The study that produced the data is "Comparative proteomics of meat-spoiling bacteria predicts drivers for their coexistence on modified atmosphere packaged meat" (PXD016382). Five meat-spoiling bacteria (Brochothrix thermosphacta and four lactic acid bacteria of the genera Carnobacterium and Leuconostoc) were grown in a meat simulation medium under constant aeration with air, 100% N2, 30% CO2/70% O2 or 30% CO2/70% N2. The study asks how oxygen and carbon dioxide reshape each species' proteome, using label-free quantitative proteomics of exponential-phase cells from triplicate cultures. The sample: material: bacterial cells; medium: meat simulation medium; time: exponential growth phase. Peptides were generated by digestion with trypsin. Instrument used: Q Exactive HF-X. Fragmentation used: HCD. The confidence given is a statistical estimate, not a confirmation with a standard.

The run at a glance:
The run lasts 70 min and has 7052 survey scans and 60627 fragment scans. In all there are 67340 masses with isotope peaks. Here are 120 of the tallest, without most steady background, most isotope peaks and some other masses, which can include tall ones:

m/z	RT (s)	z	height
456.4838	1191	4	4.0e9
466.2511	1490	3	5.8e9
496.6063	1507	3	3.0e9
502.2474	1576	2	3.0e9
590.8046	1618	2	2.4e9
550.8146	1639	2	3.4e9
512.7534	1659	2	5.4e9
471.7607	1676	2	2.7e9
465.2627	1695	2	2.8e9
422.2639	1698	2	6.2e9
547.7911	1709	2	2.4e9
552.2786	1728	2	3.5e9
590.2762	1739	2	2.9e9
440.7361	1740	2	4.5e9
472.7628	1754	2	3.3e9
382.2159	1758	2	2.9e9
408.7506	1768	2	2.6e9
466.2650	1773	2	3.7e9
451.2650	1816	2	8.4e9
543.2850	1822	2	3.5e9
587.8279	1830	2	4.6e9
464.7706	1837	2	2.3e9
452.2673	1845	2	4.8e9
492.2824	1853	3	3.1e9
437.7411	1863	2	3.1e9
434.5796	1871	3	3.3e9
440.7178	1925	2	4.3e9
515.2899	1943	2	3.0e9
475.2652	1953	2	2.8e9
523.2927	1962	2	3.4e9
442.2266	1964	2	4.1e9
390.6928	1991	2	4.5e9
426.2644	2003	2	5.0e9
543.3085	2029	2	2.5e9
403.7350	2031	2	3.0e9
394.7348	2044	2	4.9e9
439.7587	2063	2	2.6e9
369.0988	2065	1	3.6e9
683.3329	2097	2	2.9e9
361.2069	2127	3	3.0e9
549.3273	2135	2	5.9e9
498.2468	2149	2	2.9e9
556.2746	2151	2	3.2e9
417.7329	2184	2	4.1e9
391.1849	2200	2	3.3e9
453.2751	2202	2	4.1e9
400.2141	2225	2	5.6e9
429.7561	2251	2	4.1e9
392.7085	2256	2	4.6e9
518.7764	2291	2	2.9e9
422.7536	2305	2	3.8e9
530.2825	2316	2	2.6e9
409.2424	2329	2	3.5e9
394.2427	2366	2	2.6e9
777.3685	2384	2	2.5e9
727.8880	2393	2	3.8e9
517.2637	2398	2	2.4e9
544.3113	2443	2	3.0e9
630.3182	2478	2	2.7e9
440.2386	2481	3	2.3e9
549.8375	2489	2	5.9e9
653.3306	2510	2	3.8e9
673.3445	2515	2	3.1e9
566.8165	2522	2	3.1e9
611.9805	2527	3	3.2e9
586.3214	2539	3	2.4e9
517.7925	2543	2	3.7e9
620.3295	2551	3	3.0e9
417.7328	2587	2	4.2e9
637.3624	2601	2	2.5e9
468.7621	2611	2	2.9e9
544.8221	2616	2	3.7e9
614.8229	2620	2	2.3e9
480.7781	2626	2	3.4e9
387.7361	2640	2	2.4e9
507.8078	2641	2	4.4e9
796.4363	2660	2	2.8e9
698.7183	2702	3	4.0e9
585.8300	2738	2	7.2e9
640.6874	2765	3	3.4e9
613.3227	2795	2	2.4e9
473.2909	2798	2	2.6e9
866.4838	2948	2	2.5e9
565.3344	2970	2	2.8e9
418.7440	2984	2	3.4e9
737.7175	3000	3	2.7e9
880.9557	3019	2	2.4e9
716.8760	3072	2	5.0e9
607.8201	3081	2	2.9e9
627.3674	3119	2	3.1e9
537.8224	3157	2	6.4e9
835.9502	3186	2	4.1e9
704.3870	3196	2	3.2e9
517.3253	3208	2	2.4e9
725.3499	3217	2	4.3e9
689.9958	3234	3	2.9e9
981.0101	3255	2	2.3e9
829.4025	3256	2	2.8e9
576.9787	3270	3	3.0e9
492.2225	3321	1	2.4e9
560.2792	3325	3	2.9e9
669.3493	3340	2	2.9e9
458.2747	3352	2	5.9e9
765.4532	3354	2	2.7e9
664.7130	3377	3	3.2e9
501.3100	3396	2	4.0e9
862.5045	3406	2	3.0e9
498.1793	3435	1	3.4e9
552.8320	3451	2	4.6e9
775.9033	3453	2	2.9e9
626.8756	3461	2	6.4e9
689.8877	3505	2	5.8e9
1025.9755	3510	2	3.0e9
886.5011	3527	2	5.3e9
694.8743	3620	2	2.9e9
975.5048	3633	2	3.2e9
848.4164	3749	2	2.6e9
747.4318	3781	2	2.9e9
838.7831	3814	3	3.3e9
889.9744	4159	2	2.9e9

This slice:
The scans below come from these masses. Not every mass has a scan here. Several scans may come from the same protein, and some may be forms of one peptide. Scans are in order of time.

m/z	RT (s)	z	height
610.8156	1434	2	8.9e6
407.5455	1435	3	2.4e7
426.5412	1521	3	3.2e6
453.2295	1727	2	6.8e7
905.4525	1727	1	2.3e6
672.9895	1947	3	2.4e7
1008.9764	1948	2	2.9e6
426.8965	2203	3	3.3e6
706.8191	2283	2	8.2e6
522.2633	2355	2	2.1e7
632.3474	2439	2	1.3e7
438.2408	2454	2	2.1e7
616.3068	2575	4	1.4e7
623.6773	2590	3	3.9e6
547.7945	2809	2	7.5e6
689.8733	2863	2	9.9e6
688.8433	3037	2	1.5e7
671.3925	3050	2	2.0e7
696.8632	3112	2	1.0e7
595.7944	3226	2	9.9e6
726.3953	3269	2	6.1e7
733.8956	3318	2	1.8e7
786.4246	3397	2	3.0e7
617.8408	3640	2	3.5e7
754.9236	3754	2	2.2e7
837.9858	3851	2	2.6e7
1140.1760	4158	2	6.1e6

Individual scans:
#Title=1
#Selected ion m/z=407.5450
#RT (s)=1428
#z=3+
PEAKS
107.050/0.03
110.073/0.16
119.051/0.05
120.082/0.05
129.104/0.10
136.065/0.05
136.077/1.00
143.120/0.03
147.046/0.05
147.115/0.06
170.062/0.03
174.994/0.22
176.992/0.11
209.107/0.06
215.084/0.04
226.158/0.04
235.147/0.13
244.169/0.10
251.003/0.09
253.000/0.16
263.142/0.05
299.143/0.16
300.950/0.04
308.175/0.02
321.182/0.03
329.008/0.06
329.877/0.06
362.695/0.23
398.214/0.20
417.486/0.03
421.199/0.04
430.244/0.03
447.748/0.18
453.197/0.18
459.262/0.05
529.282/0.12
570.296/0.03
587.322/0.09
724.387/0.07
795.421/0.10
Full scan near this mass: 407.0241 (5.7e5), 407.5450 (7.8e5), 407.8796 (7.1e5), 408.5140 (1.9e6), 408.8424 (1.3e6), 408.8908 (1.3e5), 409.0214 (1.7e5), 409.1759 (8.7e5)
Peak assignments: y1+ at 147.115; y2+ at 244.169; y4+ at 459.262; y5+ at 587.322; y6+ at 724.387; y6++ at 362.695; y7+ at 795.421; y7++ at 398.214; y8++ at 447.748; y9++ at 529.282; y1-H2O+ at 129.104; y2-H2O+ at 226.158; y5-NH3+ at 570.296; a2+ at 299.143; internal-AH at 209.107; internal-YV-CO at 235.147; internal-YV at 263.142; internal-VAH at 308.175; imm(H) at 110.073; imm(Y) at 136.077
Proposed peptides: {"YYVAHQTNPK": "99%"}

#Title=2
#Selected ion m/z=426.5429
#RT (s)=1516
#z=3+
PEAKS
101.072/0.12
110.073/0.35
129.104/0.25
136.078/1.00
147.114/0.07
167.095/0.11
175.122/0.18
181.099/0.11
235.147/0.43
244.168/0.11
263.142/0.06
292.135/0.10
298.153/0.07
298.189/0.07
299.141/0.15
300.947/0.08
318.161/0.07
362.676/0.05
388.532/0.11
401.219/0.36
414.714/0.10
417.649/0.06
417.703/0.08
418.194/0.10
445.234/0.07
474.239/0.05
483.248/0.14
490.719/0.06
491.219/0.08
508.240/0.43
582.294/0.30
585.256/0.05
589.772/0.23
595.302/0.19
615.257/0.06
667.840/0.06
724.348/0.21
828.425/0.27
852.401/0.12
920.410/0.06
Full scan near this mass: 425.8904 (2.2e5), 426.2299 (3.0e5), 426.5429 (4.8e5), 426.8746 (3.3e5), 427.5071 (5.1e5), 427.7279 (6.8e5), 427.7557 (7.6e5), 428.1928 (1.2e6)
Peak assignments: none
Proposed peptides: no reliable match

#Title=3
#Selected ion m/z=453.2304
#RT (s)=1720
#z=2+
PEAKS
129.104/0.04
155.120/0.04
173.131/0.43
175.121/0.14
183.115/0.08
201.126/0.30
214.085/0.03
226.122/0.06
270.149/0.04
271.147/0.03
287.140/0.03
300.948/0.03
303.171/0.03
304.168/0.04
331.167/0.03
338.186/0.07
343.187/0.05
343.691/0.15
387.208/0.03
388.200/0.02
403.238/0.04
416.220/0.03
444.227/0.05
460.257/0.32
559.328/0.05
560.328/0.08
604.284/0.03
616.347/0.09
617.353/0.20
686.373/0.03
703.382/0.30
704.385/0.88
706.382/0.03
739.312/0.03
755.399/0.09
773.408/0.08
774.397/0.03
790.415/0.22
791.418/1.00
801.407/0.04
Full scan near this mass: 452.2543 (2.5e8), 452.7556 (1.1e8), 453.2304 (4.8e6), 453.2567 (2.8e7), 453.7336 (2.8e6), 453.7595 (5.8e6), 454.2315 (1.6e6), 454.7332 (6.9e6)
Peak assignments: y4+ at 416.220; y6+ at 604.284; b2+ at 201.126; b2-H2O+ at 183.115; a2+ at 173.131; p-H2O++ at 444.227
Proposed peptides: {"LSTGMGPDK": "90%"}

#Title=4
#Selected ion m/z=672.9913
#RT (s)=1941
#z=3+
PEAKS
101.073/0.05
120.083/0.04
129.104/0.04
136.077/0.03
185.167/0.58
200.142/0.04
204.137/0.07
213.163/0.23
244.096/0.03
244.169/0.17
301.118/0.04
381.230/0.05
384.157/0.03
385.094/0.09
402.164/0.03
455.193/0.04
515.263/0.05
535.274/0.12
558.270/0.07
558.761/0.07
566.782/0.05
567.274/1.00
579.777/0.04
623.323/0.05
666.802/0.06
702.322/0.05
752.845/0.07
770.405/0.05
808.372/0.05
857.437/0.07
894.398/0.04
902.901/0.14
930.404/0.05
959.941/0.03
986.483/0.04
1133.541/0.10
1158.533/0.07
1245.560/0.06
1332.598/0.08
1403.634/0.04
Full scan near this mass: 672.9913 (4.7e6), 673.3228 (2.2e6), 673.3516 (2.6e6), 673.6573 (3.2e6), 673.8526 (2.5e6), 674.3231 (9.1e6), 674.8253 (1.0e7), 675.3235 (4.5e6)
Peak assignments: y2+ at 244.169; y3+ at 381.230; y6+ at 770.405; y7+ at 857.437; y8+ at 986.483; y10+ at 1158.533; y11+ at 1245.560; y12+ at 1332.598; y12++ at 666.802; y13+ at 1403.634; y13++ at 702.322; y14++ at 752.845; y17++ at 902.901; b2+ at 213.163; y1-H2O+ at 129.104; a2+ at 185.167; internal-DQ at 244.096; internal-GDQ at 301.118; internal-GDQT at 402.164; imm(Q) at 101.073; imm(F) at 120.083
Proposed peptides: {"VLGDQTASSGDESFNQHPK": "99%"}

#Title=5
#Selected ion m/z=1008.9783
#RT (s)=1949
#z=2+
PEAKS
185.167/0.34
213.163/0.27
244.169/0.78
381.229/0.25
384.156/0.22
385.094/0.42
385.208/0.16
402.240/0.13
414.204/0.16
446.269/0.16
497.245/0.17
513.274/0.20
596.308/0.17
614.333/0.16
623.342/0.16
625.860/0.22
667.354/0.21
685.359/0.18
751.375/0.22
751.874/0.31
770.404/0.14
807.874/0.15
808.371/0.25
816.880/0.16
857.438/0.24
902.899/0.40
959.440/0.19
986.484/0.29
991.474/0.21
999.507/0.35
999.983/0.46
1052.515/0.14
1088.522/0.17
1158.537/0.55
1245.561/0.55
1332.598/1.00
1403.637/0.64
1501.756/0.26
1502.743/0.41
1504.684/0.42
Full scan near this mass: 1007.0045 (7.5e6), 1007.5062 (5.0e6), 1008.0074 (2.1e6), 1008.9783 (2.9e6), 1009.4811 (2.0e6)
Same neutral mass as scan 4, at another charge and at about the same time. Recurring here: that scan's y6+, y7+, y8+, y10+, y11+, y12+, y13+ and y17++.
Peak assignments: y2+ at 244.169; y3+ at 381.229; y6+ at 770.404; y7+ at 857.438; y8+ at 986.484; y10+ at 1158.537; y11+ at 1245.561; y12+ at 1332.598; y13+ at 1403.637; y14+ at 1504.684; y15++ at 816.880; y17++ at 902.899; y18++ at 959.440; b2+ at 213.163; b4+ at 385.208; b5+ at 513.274; b7+ at 685.359; y15-H2O++ at 807.874; y15-NH3++ at 808.371; b6-H2O+ at 596.308; b7-H2O+ at 667.354; a2+ at 185.167; p-H2O++ at 999.983; internal-LGDQ at 414.204
Proposed peptides: {"VLGDQTASSGDESFNQHPK": "99%"}

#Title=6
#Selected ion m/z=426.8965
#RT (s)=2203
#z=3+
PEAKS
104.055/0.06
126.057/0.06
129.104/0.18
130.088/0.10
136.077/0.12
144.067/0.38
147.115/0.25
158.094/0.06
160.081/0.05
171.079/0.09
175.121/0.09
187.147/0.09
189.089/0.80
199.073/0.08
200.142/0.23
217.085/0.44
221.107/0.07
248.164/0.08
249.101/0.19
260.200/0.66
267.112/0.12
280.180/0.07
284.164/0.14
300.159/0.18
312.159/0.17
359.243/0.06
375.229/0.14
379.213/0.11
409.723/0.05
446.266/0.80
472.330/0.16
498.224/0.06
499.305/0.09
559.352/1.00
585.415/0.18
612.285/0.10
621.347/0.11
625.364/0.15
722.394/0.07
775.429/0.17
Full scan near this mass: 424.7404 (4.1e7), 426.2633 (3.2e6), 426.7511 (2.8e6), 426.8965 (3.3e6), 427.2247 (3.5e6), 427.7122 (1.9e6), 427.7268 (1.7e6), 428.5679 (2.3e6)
Peak assignments: y1+ at 175.121; y5+ at 499.305; b4+ at 612.285; y1-NH3+ at 158.094; imm(Y) at 136.077
Proposed peptides: {"REYYPAGLGPR": "70%"}

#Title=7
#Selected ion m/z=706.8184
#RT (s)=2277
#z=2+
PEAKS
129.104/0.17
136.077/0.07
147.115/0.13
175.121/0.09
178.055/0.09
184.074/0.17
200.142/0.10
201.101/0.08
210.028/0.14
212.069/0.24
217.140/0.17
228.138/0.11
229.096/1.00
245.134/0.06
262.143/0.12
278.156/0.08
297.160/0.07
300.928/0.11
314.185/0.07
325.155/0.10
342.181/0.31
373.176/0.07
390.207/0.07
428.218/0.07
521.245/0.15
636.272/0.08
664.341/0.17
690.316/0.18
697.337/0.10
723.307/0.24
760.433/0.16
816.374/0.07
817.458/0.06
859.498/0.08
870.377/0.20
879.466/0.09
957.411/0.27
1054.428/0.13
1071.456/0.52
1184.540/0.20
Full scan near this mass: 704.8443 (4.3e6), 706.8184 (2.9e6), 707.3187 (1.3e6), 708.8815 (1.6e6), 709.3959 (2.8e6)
Peak assignments: y1+ at 147.115; y2+ at 262.143; y3+ at 390.207; y4+ at 521.245; y5+ at 636.272; y6+ at 723.307; y7+ at 870.377; y8+ at 957.411; y9+ at 1071.456; y10+ at 1184.540; b2+ at 229.096; b3+ at 342.181; y1-H2O+ at 129.104; y3-NH3+ at 373.176; y9-NH3+ at 1054.428; b2-NH3+ at 212.069; b3-NH3+ at 325.155; a2+ at 201.101; a3+ at 314.185; internal-NI-CO at 200.142; internal-NI at 228.138
Proposed peptides: {"NNINSFSDMQDK": "99%"}

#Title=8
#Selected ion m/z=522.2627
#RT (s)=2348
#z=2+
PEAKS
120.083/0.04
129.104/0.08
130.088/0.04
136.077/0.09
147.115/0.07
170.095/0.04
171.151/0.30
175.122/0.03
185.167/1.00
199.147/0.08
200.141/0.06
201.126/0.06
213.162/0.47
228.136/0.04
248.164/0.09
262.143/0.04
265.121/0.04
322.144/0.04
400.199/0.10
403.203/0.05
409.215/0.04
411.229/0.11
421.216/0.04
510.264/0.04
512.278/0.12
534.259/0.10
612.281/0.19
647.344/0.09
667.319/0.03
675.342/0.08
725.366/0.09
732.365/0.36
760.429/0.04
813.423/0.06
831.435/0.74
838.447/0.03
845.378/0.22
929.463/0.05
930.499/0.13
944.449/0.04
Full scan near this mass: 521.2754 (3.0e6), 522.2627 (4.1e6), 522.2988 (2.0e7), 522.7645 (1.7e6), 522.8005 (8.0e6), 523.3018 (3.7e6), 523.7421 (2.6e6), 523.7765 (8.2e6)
Peak assignments: y1+ at 147.115; y2+ at 262.143; y3+ at 409.215; y4+ at 510.264; y7+ at 845.378; y8+ at 944.449; b2+ at 199.147; b5+ at 534.259; y1-H2O+ at 129.104; y1-NH3+ at 130.088; a2+ at 171.151; imm(F) at 120.083; imm(Y) at 136.077
Proposed peptides: {"VVGYDTFDK": "99%"}

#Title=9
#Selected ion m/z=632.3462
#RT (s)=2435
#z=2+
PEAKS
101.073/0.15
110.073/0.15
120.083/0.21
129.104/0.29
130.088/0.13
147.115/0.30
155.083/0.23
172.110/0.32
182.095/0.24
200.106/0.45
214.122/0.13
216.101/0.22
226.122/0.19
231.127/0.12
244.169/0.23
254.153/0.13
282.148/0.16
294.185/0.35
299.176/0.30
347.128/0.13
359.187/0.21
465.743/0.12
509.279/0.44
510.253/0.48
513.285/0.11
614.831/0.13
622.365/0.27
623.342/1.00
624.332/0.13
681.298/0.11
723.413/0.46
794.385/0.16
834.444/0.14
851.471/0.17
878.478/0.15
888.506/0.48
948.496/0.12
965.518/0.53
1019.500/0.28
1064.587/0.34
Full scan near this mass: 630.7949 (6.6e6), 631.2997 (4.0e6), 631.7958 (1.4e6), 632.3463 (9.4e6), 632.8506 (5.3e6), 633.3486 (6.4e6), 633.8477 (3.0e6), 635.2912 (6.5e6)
Peak assignments: y1+ at 147.115; y2+ at 294.185; y4+ at 509.279; y5+ at 622.365; y6+ at 723.413; y7+ at 851.471; y8+ at 965.518; y9+ at 1064.587; b2+ at 200.106; b3+ at 299.176; y1-H2O+ at 129.104; y1-NH3+ at 130.088; y7-NH3+ at 834.444; y8-NH3+ at 948.496; b2-H2O+ at 182.095; b3-NH3+ at 282.148; a1+ at 101.073; a2+ at 172.110; p-H2O++ at 623.342; internal-VN at 214.122; internal-SQ at 216.101; imm(F) at 120.083
Proposed peptides: {"QAVNQTLSQFK": "99%"}

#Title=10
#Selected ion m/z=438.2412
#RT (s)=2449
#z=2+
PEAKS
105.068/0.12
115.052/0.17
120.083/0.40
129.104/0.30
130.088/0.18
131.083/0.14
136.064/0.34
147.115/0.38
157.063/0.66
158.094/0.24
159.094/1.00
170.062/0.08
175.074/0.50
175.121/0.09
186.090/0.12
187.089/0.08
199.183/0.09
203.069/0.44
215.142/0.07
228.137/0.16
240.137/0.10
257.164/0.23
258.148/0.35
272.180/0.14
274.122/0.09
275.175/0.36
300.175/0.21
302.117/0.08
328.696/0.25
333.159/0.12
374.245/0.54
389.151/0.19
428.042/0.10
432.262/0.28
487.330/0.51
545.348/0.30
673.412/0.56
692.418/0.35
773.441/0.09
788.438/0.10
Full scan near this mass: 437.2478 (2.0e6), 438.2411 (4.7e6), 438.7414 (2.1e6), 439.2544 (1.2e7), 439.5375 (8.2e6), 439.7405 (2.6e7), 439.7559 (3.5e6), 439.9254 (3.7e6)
Peak assignments: y1+ at 147.115; y2+ at 275.175; y3+ at 374.245; y4+ at 487.330; y5+ at 673.412; y6+ at 788.438; b2+ at 203.069; b3+ at 389.151; y1-H2O+ at 129.104; y1-NH3+ at 130.088; y2-H2O+ at 257.164; y2-NH3+ at 258.148; y5-NH3++ at 328.696; a2+ at 175.074; internal-VQ at 228.137; internal-WL-CO at 272.180; internal-DW-CO at 274.122; internal-WL at 300.175; internal-DW at 302.117; imm(W) at 159.094
Proposed peptides: {"SDWLVQK": "99%"}

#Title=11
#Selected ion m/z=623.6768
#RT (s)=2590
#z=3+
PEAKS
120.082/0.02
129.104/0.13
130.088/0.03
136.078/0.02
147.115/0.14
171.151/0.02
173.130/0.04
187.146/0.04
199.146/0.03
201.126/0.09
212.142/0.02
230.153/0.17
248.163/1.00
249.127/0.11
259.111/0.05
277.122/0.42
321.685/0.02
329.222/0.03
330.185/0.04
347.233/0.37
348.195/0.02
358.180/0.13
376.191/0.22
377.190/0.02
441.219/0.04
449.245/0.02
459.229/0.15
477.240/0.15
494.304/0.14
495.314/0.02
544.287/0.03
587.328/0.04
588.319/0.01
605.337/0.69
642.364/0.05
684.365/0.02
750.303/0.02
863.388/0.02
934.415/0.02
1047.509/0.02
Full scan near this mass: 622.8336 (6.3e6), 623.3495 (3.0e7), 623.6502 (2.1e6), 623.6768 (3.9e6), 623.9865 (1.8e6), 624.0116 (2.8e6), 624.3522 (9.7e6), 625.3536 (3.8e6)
Peak assignments: y6+ at 642.364; y6++ at 321.685; b2+ at 201.126; a2+ at 173.130
Proposed peptides: {"LSTGMGPDKVLQPEAVAR": "60%"}

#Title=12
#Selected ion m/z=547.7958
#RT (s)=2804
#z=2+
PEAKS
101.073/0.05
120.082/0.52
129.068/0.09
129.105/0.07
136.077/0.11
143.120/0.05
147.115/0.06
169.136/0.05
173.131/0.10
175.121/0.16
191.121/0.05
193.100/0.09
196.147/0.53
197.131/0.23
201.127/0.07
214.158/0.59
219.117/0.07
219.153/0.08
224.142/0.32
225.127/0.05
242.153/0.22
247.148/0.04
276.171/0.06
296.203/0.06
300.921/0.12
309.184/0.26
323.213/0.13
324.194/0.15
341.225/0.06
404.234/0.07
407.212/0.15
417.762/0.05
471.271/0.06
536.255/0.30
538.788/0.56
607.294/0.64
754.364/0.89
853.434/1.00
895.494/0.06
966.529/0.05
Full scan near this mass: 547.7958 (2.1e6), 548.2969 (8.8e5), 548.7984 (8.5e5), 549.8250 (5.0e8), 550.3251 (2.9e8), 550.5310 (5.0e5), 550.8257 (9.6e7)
Peak assignments: y1+ at 175.121; y2+ at 276.171; y3+ at 407.212; y4+ at 536.255; y5+ at 607.294; y6+ at 754.364; y7+ at 853.434; b2+ at 242.153; b3+ at 341.225; b2-H2O+ at 224.142; b2-NH3+ at 225.127; b3-H2O+ at 323.213; b3-NH3+ at 324.194; b4-NH3+ at 471.271; a1+ at 101.073; a2+ at 214.158; p-H2O++ at 538.788; internal-FA-CO at 191.121; internal-FA at 219.117; internal-VF-CO at 219.153; internal-VF at 247.148; imm(F) at 120.082
Proposed peptides: {"QIVFAEMTR": "99%"}

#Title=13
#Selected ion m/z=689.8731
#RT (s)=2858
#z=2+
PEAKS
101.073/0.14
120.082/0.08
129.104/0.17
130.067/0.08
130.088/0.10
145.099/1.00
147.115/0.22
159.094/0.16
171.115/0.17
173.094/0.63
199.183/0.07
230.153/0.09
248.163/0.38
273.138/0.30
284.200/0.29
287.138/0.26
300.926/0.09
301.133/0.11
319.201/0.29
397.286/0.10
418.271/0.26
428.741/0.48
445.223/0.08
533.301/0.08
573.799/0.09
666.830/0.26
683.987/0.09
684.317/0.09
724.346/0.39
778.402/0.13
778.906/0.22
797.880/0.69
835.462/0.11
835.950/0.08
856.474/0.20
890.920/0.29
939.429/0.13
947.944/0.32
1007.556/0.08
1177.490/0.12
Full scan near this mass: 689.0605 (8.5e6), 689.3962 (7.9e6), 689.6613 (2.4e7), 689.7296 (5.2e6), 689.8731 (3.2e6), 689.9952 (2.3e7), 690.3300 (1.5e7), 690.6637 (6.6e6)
Peak assignments: y1+ at 147.115; y9+ at 1007.556; y1-NH3+ at 130.088; a2+ at 129.104; imm(F) at 120.082
Proposed peptides: {"VGSQAEFVSVDLK": "60%"}

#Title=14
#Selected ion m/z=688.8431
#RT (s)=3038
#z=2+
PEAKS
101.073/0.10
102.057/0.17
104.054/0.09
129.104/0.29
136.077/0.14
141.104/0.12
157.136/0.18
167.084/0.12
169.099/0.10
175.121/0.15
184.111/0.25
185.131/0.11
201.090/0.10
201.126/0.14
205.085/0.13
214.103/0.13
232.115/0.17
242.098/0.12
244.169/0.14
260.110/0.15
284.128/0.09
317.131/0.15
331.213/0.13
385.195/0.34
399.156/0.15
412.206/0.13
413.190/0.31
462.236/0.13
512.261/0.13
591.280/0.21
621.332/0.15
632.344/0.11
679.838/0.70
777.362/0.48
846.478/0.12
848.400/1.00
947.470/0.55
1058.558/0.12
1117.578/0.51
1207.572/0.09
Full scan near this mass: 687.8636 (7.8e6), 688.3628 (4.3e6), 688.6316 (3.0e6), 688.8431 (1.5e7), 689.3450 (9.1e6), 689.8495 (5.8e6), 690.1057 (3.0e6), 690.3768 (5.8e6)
Peak assignments: y1+ at 175.121; y4+ at 462.236; y5+ at 591.280; y6+ at 777.362; y7+ at 848.400; y8+ at 947.470; y10+ at 1117.578; b2+ at 260.110; b3+ at 317.131; b2-H2O+ at 242.098; b4-H2O+ at 412.206; b4-NH3+ at 413.190; b5-NH3+ at 512.261; a1+ at 101.073; a2+ at 232.115; p-H2O++ at 679.838; imm(E) at 102.057; imm(M) at 104.054
Proposed peptides: {"QMGLVAWEESAR": "99%"}

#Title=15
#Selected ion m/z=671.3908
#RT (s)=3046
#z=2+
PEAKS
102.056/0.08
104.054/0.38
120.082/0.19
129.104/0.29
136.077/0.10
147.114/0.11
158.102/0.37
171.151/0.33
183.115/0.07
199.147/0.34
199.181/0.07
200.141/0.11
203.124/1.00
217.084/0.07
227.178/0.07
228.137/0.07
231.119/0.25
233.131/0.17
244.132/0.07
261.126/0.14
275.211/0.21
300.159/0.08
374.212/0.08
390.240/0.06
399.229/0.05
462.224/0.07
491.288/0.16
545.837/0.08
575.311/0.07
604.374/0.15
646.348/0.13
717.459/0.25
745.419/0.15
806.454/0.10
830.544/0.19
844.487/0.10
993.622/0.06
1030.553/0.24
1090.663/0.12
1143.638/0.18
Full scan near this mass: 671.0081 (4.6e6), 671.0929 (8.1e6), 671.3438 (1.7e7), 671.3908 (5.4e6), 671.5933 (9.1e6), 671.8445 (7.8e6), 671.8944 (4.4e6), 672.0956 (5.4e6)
Peak assignments: y1+ at 147.114; y4+ at 462.224; y5+ at 575.311; y6+ at 646.348; y7+ at 745.419; y8+ at 844.487; y10+ at 1030.553; y11+ at 1143.638; b2+ at 199.147; y1-H2O+ at 129.104; y2-H2O+ at 200.141; a2+ at 171.151; internal-IGE at 300.159; internal-VIGE at 399.229; imm(E) at 102.056
Proposed peptides: {"VVIGEVVAIDEAK": "99%"}

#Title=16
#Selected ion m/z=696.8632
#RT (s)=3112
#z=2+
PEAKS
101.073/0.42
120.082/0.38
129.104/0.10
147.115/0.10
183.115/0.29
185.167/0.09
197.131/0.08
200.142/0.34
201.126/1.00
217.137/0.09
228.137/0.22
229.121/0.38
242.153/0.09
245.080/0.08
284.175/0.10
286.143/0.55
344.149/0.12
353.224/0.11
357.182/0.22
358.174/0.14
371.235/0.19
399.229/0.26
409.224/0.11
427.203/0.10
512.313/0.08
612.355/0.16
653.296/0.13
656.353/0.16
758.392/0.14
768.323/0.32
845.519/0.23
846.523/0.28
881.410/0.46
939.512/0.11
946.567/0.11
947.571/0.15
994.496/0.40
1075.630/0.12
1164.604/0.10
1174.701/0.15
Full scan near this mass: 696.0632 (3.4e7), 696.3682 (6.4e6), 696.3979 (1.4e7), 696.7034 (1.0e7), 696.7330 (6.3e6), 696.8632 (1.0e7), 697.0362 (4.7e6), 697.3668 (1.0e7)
Peak assignments: y3+ at 409.224; y5+ at 653.296; y6+ at 768.323; y7+ at 881.410; y8+ at 994.496; y10+ at 1164.604; b2+ at 229.121; b3+ at 286.143; b4+ at 399.229; b5+ at 512.313; a2+ at 201.126; a4+ at 371.235; internal-DE at 245.080
Proposed peptides: {"IDGLLIDEDYAR": "99%"}

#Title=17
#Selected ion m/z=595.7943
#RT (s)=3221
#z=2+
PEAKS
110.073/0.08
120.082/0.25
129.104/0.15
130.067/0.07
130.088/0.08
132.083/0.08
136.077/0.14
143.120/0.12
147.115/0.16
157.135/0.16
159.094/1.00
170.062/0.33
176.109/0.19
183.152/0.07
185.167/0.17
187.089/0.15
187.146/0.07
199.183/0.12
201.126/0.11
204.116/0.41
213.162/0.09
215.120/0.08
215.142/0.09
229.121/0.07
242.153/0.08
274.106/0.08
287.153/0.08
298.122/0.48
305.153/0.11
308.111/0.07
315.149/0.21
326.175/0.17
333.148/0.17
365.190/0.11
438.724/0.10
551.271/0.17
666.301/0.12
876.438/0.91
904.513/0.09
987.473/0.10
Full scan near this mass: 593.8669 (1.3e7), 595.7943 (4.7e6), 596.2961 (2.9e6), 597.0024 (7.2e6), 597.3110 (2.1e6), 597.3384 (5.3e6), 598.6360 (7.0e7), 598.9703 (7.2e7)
Peak assignments: y1+ at 147.115; y3+ at 365.190; y4+ at 551.271; y5+ at 666.301; y7+ at 876.438; y7++ at 438.724; b2+ at 315.149; y1-H2O+ at 129.104; y1-NH3+ at 130.088; y8-NH3+ at 987.473; b2-NH3+ at 298.122; a2+ at 287.153; internal-ID-CO at 201.126; internal-ID at 229.121; internal-PID at 326.175; imm(W) at 159.094
Proposed peptides: {"WQPIDWSMK": "99%"}

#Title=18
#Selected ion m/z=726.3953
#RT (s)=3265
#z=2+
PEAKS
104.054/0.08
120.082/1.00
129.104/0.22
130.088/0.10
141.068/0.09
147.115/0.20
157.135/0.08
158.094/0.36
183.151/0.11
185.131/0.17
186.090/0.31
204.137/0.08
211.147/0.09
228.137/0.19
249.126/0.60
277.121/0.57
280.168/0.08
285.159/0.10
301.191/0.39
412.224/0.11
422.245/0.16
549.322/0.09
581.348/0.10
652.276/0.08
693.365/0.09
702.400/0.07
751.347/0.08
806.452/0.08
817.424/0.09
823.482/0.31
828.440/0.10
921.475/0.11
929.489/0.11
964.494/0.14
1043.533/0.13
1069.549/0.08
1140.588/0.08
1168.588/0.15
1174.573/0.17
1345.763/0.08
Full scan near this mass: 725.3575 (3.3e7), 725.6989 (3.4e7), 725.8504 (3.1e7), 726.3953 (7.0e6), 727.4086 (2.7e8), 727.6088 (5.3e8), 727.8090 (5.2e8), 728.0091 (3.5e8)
Peak assignments: y6+ at 702.400; y7+ at 817.424; y8+ at 964.494; y10+ at 1168.588; b2+ at 185.131; y1-NH3+ at 158.094; a2+ at 157.135; internal-AVG at 228.137; imm(F) at 120.082
Proposed peptides: {"LAVGFFDQGQLTR": "90%"}

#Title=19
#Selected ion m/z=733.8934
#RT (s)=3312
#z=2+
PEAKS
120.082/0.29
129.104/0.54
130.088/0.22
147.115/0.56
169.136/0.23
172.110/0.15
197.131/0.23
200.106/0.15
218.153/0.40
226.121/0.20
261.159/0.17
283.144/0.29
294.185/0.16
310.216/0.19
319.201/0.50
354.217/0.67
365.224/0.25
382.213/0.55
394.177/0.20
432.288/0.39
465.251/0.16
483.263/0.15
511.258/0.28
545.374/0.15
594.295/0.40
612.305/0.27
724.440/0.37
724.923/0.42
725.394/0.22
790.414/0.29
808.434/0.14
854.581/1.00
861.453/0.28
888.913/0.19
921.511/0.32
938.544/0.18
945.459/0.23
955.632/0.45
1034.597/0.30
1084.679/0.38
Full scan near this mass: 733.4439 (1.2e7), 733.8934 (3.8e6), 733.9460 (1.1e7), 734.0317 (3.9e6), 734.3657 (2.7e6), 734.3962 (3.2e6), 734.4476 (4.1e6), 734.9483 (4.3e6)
Peak assignments: y1+ at 147.115; y2+ at 294.185; y3+ at 365.224; y8+ at 938.544; b2+ at 200.106; y1-H2O+ at 129.104; y1-NH3+ at 130.088; y8-NH3+ at 921.511; a2+ at 172.110; imm(F) at 120.082
Proposed peptides: {"QASNQAEFLIAFK": "90%"}

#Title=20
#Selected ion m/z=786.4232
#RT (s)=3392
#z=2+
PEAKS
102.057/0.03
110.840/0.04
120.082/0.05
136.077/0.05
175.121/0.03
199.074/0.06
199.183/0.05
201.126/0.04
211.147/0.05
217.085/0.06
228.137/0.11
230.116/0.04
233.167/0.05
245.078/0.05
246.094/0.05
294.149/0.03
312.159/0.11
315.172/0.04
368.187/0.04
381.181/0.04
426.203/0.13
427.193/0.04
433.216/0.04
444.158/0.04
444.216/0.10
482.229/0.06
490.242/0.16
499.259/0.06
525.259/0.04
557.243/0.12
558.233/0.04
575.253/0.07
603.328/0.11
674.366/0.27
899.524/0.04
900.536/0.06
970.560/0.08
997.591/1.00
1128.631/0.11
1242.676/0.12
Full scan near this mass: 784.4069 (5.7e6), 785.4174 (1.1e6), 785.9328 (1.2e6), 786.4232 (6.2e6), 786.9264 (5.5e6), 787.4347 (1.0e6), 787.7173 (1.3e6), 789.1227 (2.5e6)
Peak assignments: y1+ at 175.121; y4+ at 433.216; y5+ at 490.242; y6+ at 603.328; y7+ at 674.366; y9+ at 900.536; y10+ at 997.591; y11+ at 1128.631; y12+ at 1242.676; b2+ at 217.085; b4+ at 444.216; b5+ at 575.253; b2-H2O+ at 199.074; b3-H2O+ at 312.159; b4-H2O+ at 426.203; b5-H2O+ at 557.243; b5-NH3+ at 558.233; a1+ at 102.057; internal-SI at 201.126; internal-PL at 211.147; internal-IN at 228.137; internal-NM at 246.094; internal-SIN at 315.172
Proposed peptides: {"ESINMPLIALGGSNR": "99%"}

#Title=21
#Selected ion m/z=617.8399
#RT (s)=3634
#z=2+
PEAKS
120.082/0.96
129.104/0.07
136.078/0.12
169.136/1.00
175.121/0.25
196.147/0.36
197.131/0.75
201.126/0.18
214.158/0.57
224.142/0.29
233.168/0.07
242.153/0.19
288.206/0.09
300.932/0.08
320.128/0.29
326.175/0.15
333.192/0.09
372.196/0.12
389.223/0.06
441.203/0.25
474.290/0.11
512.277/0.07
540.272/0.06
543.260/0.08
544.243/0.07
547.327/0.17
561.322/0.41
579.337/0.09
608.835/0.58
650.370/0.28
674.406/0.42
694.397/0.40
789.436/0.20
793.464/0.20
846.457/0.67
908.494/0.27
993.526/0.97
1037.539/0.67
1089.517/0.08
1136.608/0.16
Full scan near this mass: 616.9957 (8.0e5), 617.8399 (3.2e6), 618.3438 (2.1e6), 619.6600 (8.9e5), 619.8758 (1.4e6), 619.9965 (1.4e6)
Peak assignments: y1+ at 175.121; y2+ at 288.206; y3+ at 474.290; y4+ at 561.322; y5+ at 674.406; y6+ at 789.436; y7+ at 846.457; y8+ at 993.526; b2+ at 242.153; b3+ at 389.223; b2-H2O+ at 224.142; b3-NH3+ at 372.196; b5-H2O+ at 543.260; b5-NH3+ at 544.243; a2+ at 214.158; p-H2O++ at 608.835; internal-IS at 201.126; internal-FGD at 320.128; imm(F) at 120.082
Proposed peptides: {"QLFGDISWLR": "99%"}

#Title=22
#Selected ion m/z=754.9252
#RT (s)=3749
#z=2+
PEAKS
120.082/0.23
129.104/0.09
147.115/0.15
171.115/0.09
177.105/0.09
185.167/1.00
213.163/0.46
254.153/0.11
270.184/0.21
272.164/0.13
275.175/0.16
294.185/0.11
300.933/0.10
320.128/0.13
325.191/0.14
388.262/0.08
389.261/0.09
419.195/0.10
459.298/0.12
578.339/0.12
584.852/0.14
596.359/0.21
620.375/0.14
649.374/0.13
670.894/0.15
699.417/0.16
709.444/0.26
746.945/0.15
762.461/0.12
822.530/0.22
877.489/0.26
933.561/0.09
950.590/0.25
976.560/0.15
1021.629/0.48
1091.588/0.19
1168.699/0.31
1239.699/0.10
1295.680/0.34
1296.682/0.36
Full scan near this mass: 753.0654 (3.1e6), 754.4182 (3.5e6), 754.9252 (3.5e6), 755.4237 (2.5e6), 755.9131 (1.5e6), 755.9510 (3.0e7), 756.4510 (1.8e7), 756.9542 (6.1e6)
Peak assignments: y1+ at 147.115; y2+ at 294.185; y5+ at 578.339; y6+ at 649.374; y7+ at 762.461; y8+ at 877.489; y9+ at 976.560; y10+ at 1091.588; y12+ at 1295.680; b2+ at 213.163; b3+ at 270.184; y1-H2O+ at 129.104; a2+ at 185.167; internal-AV at 171.115; internal-GFD at 320.128; internal-VGFD at 419.195; imm(F) at 120.082; y12+ iso1 at 1296.682
Proposed peptides: {"IVGFDVDLANAVFK isolated at M+1": "99%"}

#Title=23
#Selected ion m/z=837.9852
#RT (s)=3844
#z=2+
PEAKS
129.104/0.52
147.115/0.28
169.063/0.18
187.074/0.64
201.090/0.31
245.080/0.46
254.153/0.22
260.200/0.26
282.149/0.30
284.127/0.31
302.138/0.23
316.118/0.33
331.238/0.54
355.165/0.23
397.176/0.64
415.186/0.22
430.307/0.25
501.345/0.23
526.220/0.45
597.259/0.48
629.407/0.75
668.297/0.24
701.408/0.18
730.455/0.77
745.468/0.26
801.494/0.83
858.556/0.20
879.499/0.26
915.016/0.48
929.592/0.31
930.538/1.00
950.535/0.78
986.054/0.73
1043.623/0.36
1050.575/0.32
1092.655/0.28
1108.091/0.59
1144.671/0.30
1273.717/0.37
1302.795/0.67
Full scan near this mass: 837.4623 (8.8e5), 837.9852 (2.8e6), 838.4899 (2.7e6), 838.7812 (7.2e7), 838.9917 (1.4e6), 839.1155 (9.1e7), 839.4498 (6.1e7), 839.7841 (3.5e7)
Peak assignments: y7+ at 745.468; y8+ at 858.556; y9+ at 929.592; y10+ at 1092.655; y12+ at 1302.795; b2+ at 201.090; b3+ at 302.138; b3-H2O+ at 284.127; b4-H2O+ at 355.165
Proposed peptides: {"AETAPLYALSAISVLR": "90%"}
Probable co-eluting peptide: EGLDEAAANELKETLEATGAAVALK (3+, m/z 838.78): y1+ at 147.115; b2+ at 187.074; y2+ at 260.200; y3+ at 331.238; b4+ at 415.186; y4+ at 430.307; y5+ at 501.345; y7+ at 629.407; y8+ at 730.455; y9+ at 801.494; y10+ at 930.538; y11+ at 1043.623; y12+ at 1144.671; y13+ at 1273.717

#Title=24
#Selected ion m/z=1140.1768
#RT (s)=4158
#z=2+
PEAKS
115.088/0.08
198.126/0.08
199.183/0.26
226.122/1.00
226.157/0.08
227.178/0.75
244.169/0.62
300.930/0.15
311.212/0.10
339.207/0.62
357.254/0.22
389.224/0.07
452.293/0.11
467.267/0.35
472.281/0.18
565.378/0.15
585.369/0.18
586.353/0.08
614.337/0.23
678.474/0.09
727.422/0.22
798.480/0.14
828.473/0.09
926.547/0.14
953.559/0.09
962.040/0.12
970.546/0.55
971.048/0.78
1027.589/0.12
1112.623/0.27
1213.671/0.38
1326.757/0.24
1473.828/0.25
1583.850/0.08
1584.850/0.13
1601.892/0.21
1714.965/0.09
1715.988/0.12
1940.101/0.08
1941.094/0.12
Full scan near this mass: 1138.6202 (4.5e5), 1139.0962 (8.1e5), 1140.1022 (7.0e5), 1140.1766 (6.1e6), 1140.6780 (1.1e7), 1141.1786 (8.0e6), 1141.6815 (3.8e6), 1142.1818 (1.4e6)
Peak assignments: y2+ at 244.169; y3+ at 357.254; y4+ at 472.281; y5+ at 585.369; y7+ at 798.480; y8+ at 926.547; y9+ at 1112.623; y10+ at 1213.671; y11+ at 1326.757; y12+ at 1473.828; y13+ at 1601.892; y14+ at 1714.965; y16+ at 1940.101; y16++ at 970.546; b2+ at 227.178; b5+ at 565.378; y2-H2O+ at 226.157; y13-NH3+ at 1584.850; y16-NH3++ at 962.040; a2+ at 199.183; internal-PQ-CO at 198.126; internal-PQ at 226.122; internal-IPQ at 339.207; internal-IQF at 389.224; internal-LIPQ at 452.293; internal-PQIQ at 467.267; internal-PQIQF at 614.337; internal-PQIQFL at 727.422; y16++ iso1 at 971.048; y16+ iso1 at 1941.094
Proposed peptides: {"LLIPQIQFLTWQNVLDLPK": "99%"}

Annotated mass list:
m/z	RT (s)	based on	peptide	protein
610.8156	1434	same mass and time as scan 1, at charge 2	YYVAHQTNPK	Amino acid ABC transporter substrate-binding protein (A0AB35FXZ8)
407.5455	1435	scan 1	YYVAHQTNPK	Amino acid ABC transporter substrate-binding protein (A0AB35FXZ8)
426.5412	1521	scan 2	not assigned	-
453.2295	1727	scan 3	LSTGMGPDK	Ppx/GppA family phosphatase (A0AB35G0X7)
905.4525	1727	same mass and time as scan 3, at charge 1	LSTGMGPDK	Ppx/GppA family phosphatase (A0AB35G0X7)
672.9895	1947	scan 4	VLGDQTASSGDESFNQHPK	Amino acid ABC transporter substrate-binding protein (A0AB35FXZ8)
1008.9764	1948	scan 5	VLGDQTASSGDESFNQHPK	Amino acid ABC transporter substrate-binding protein (A0AB35FXZ8)
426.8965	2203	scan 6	REYYPAGLGPR (uncertain)	Ribosomal RNA small subunit methyltransferase E (A0AB35G027), if the peptide is right
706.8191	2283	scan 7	NNINSFSDMQDK	Amino acid ABC transporter substrate-binding protein (A0AB35FXZ8)
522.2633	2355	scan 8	VVGYDTFDK	Amino acid ABC transporter substrate-binding protein (A0AB35FXZ8)
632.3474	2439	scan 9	QAVNQTLSQFK	Amino acid ABC transporter substrate-binding protein (A0AB35FXZ8)
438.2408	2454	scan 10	SDWLVQK	Ribosomal RNA small subunit methyltransferase E (A0AB35G027)
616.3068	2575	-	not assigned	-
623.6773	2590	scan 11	LSTGMGPDKVLQPEAVAR (uncertain)	Ppx/GppA family phosphatase (A0AB35G0X7), if the peptide is right
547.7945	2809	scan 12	QIVFAEMTR	Ribosomal RNA small subunit methyltransferase E (A0AB35G027)
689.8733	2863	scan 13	VGSQAEFVSVDLK (uncertain)	Ribosomal RNA small subunit methyltransferase E (A0AB35G027), if the peptide is right
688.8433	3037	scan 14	QMGLVAWEESAR	Ribosomal RNA small subunit methyltransferase E (A0AB35G027)
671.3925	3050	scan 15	VVIGEVVAIDEAK	Ribosomal RNA small subunit methyltransferase E (A0AB35G027)
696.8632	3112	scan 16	IDGLLIDEDYAR	Amino acid ABC transporter substrate-binding protein (A0AB35FXZ8)
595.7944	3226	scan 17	WQPIDWSMK	Amino acid ABC transporter substrate-binding protein (A0AB35FXZ8)
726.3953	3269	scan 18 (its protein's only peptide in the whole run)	LAVGFFDQGQLTR	Helix-turn-helix transcriptional regulator (A0AB35FXJ2) (rests on one peptide)
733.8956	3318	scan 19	QASNQAEFLIAFK	Ppx/GppA family phosphatase (A0AB35G0X7)
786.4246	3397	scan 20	ESINMPLIALGGSNR	Ppx/GppA family phosphatase (A0AB35G0X7)
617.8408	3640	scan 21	QLFGDISWLR	Ppx/GppA family phosphatase (A0AB35G0X7)
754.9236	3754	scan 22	IVGFDVDLANAVFK isolated at M+1	Amino acid ABC transporter substrate-binding protein (A0AB35FXZ8)
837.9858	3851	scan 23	AETAPLYALSAISVLR	Ribosomal RNA small subunit methyltransferase E (A0AB35G027)
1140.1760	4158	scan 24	LLIPQIQFLTWQNVLDLPK	Ribosomal RNA small subunit methyltransferase E (A0AB35G027)

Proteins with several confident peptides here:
- Scans 1, 4, 5, 7, 8, 9, 16, 17 and 22: 8 peptides of Amino acid ABC transporter substrate-binding protein (KII88_03195, A0AB35FXZ8). These scans cover residues 78-91, 99-107, 152-182, 193-201, 211-232 and 259-269 of its 284 residues.
- Scans 3, 19, 20 and 21: 4 peptides of Ppx/GppA family phosphatase (KII88_07330, A0AB35G0X7). These scans cover residues 39-47, 88-100 and 189-213 of its 327 residues. Scan 11 may belong here too.
- Scans 10, 12, 14, 15, 23 and 24: 6 peptides of Ribosomal RNA small subunit methyltransferase E (KII88_06360, A0AB35G027). These scans cover residues 48-60, 91-97, 105-113, 143-173 and 228-243 of its 247 residues. Scans 6 and 13 may belong here too.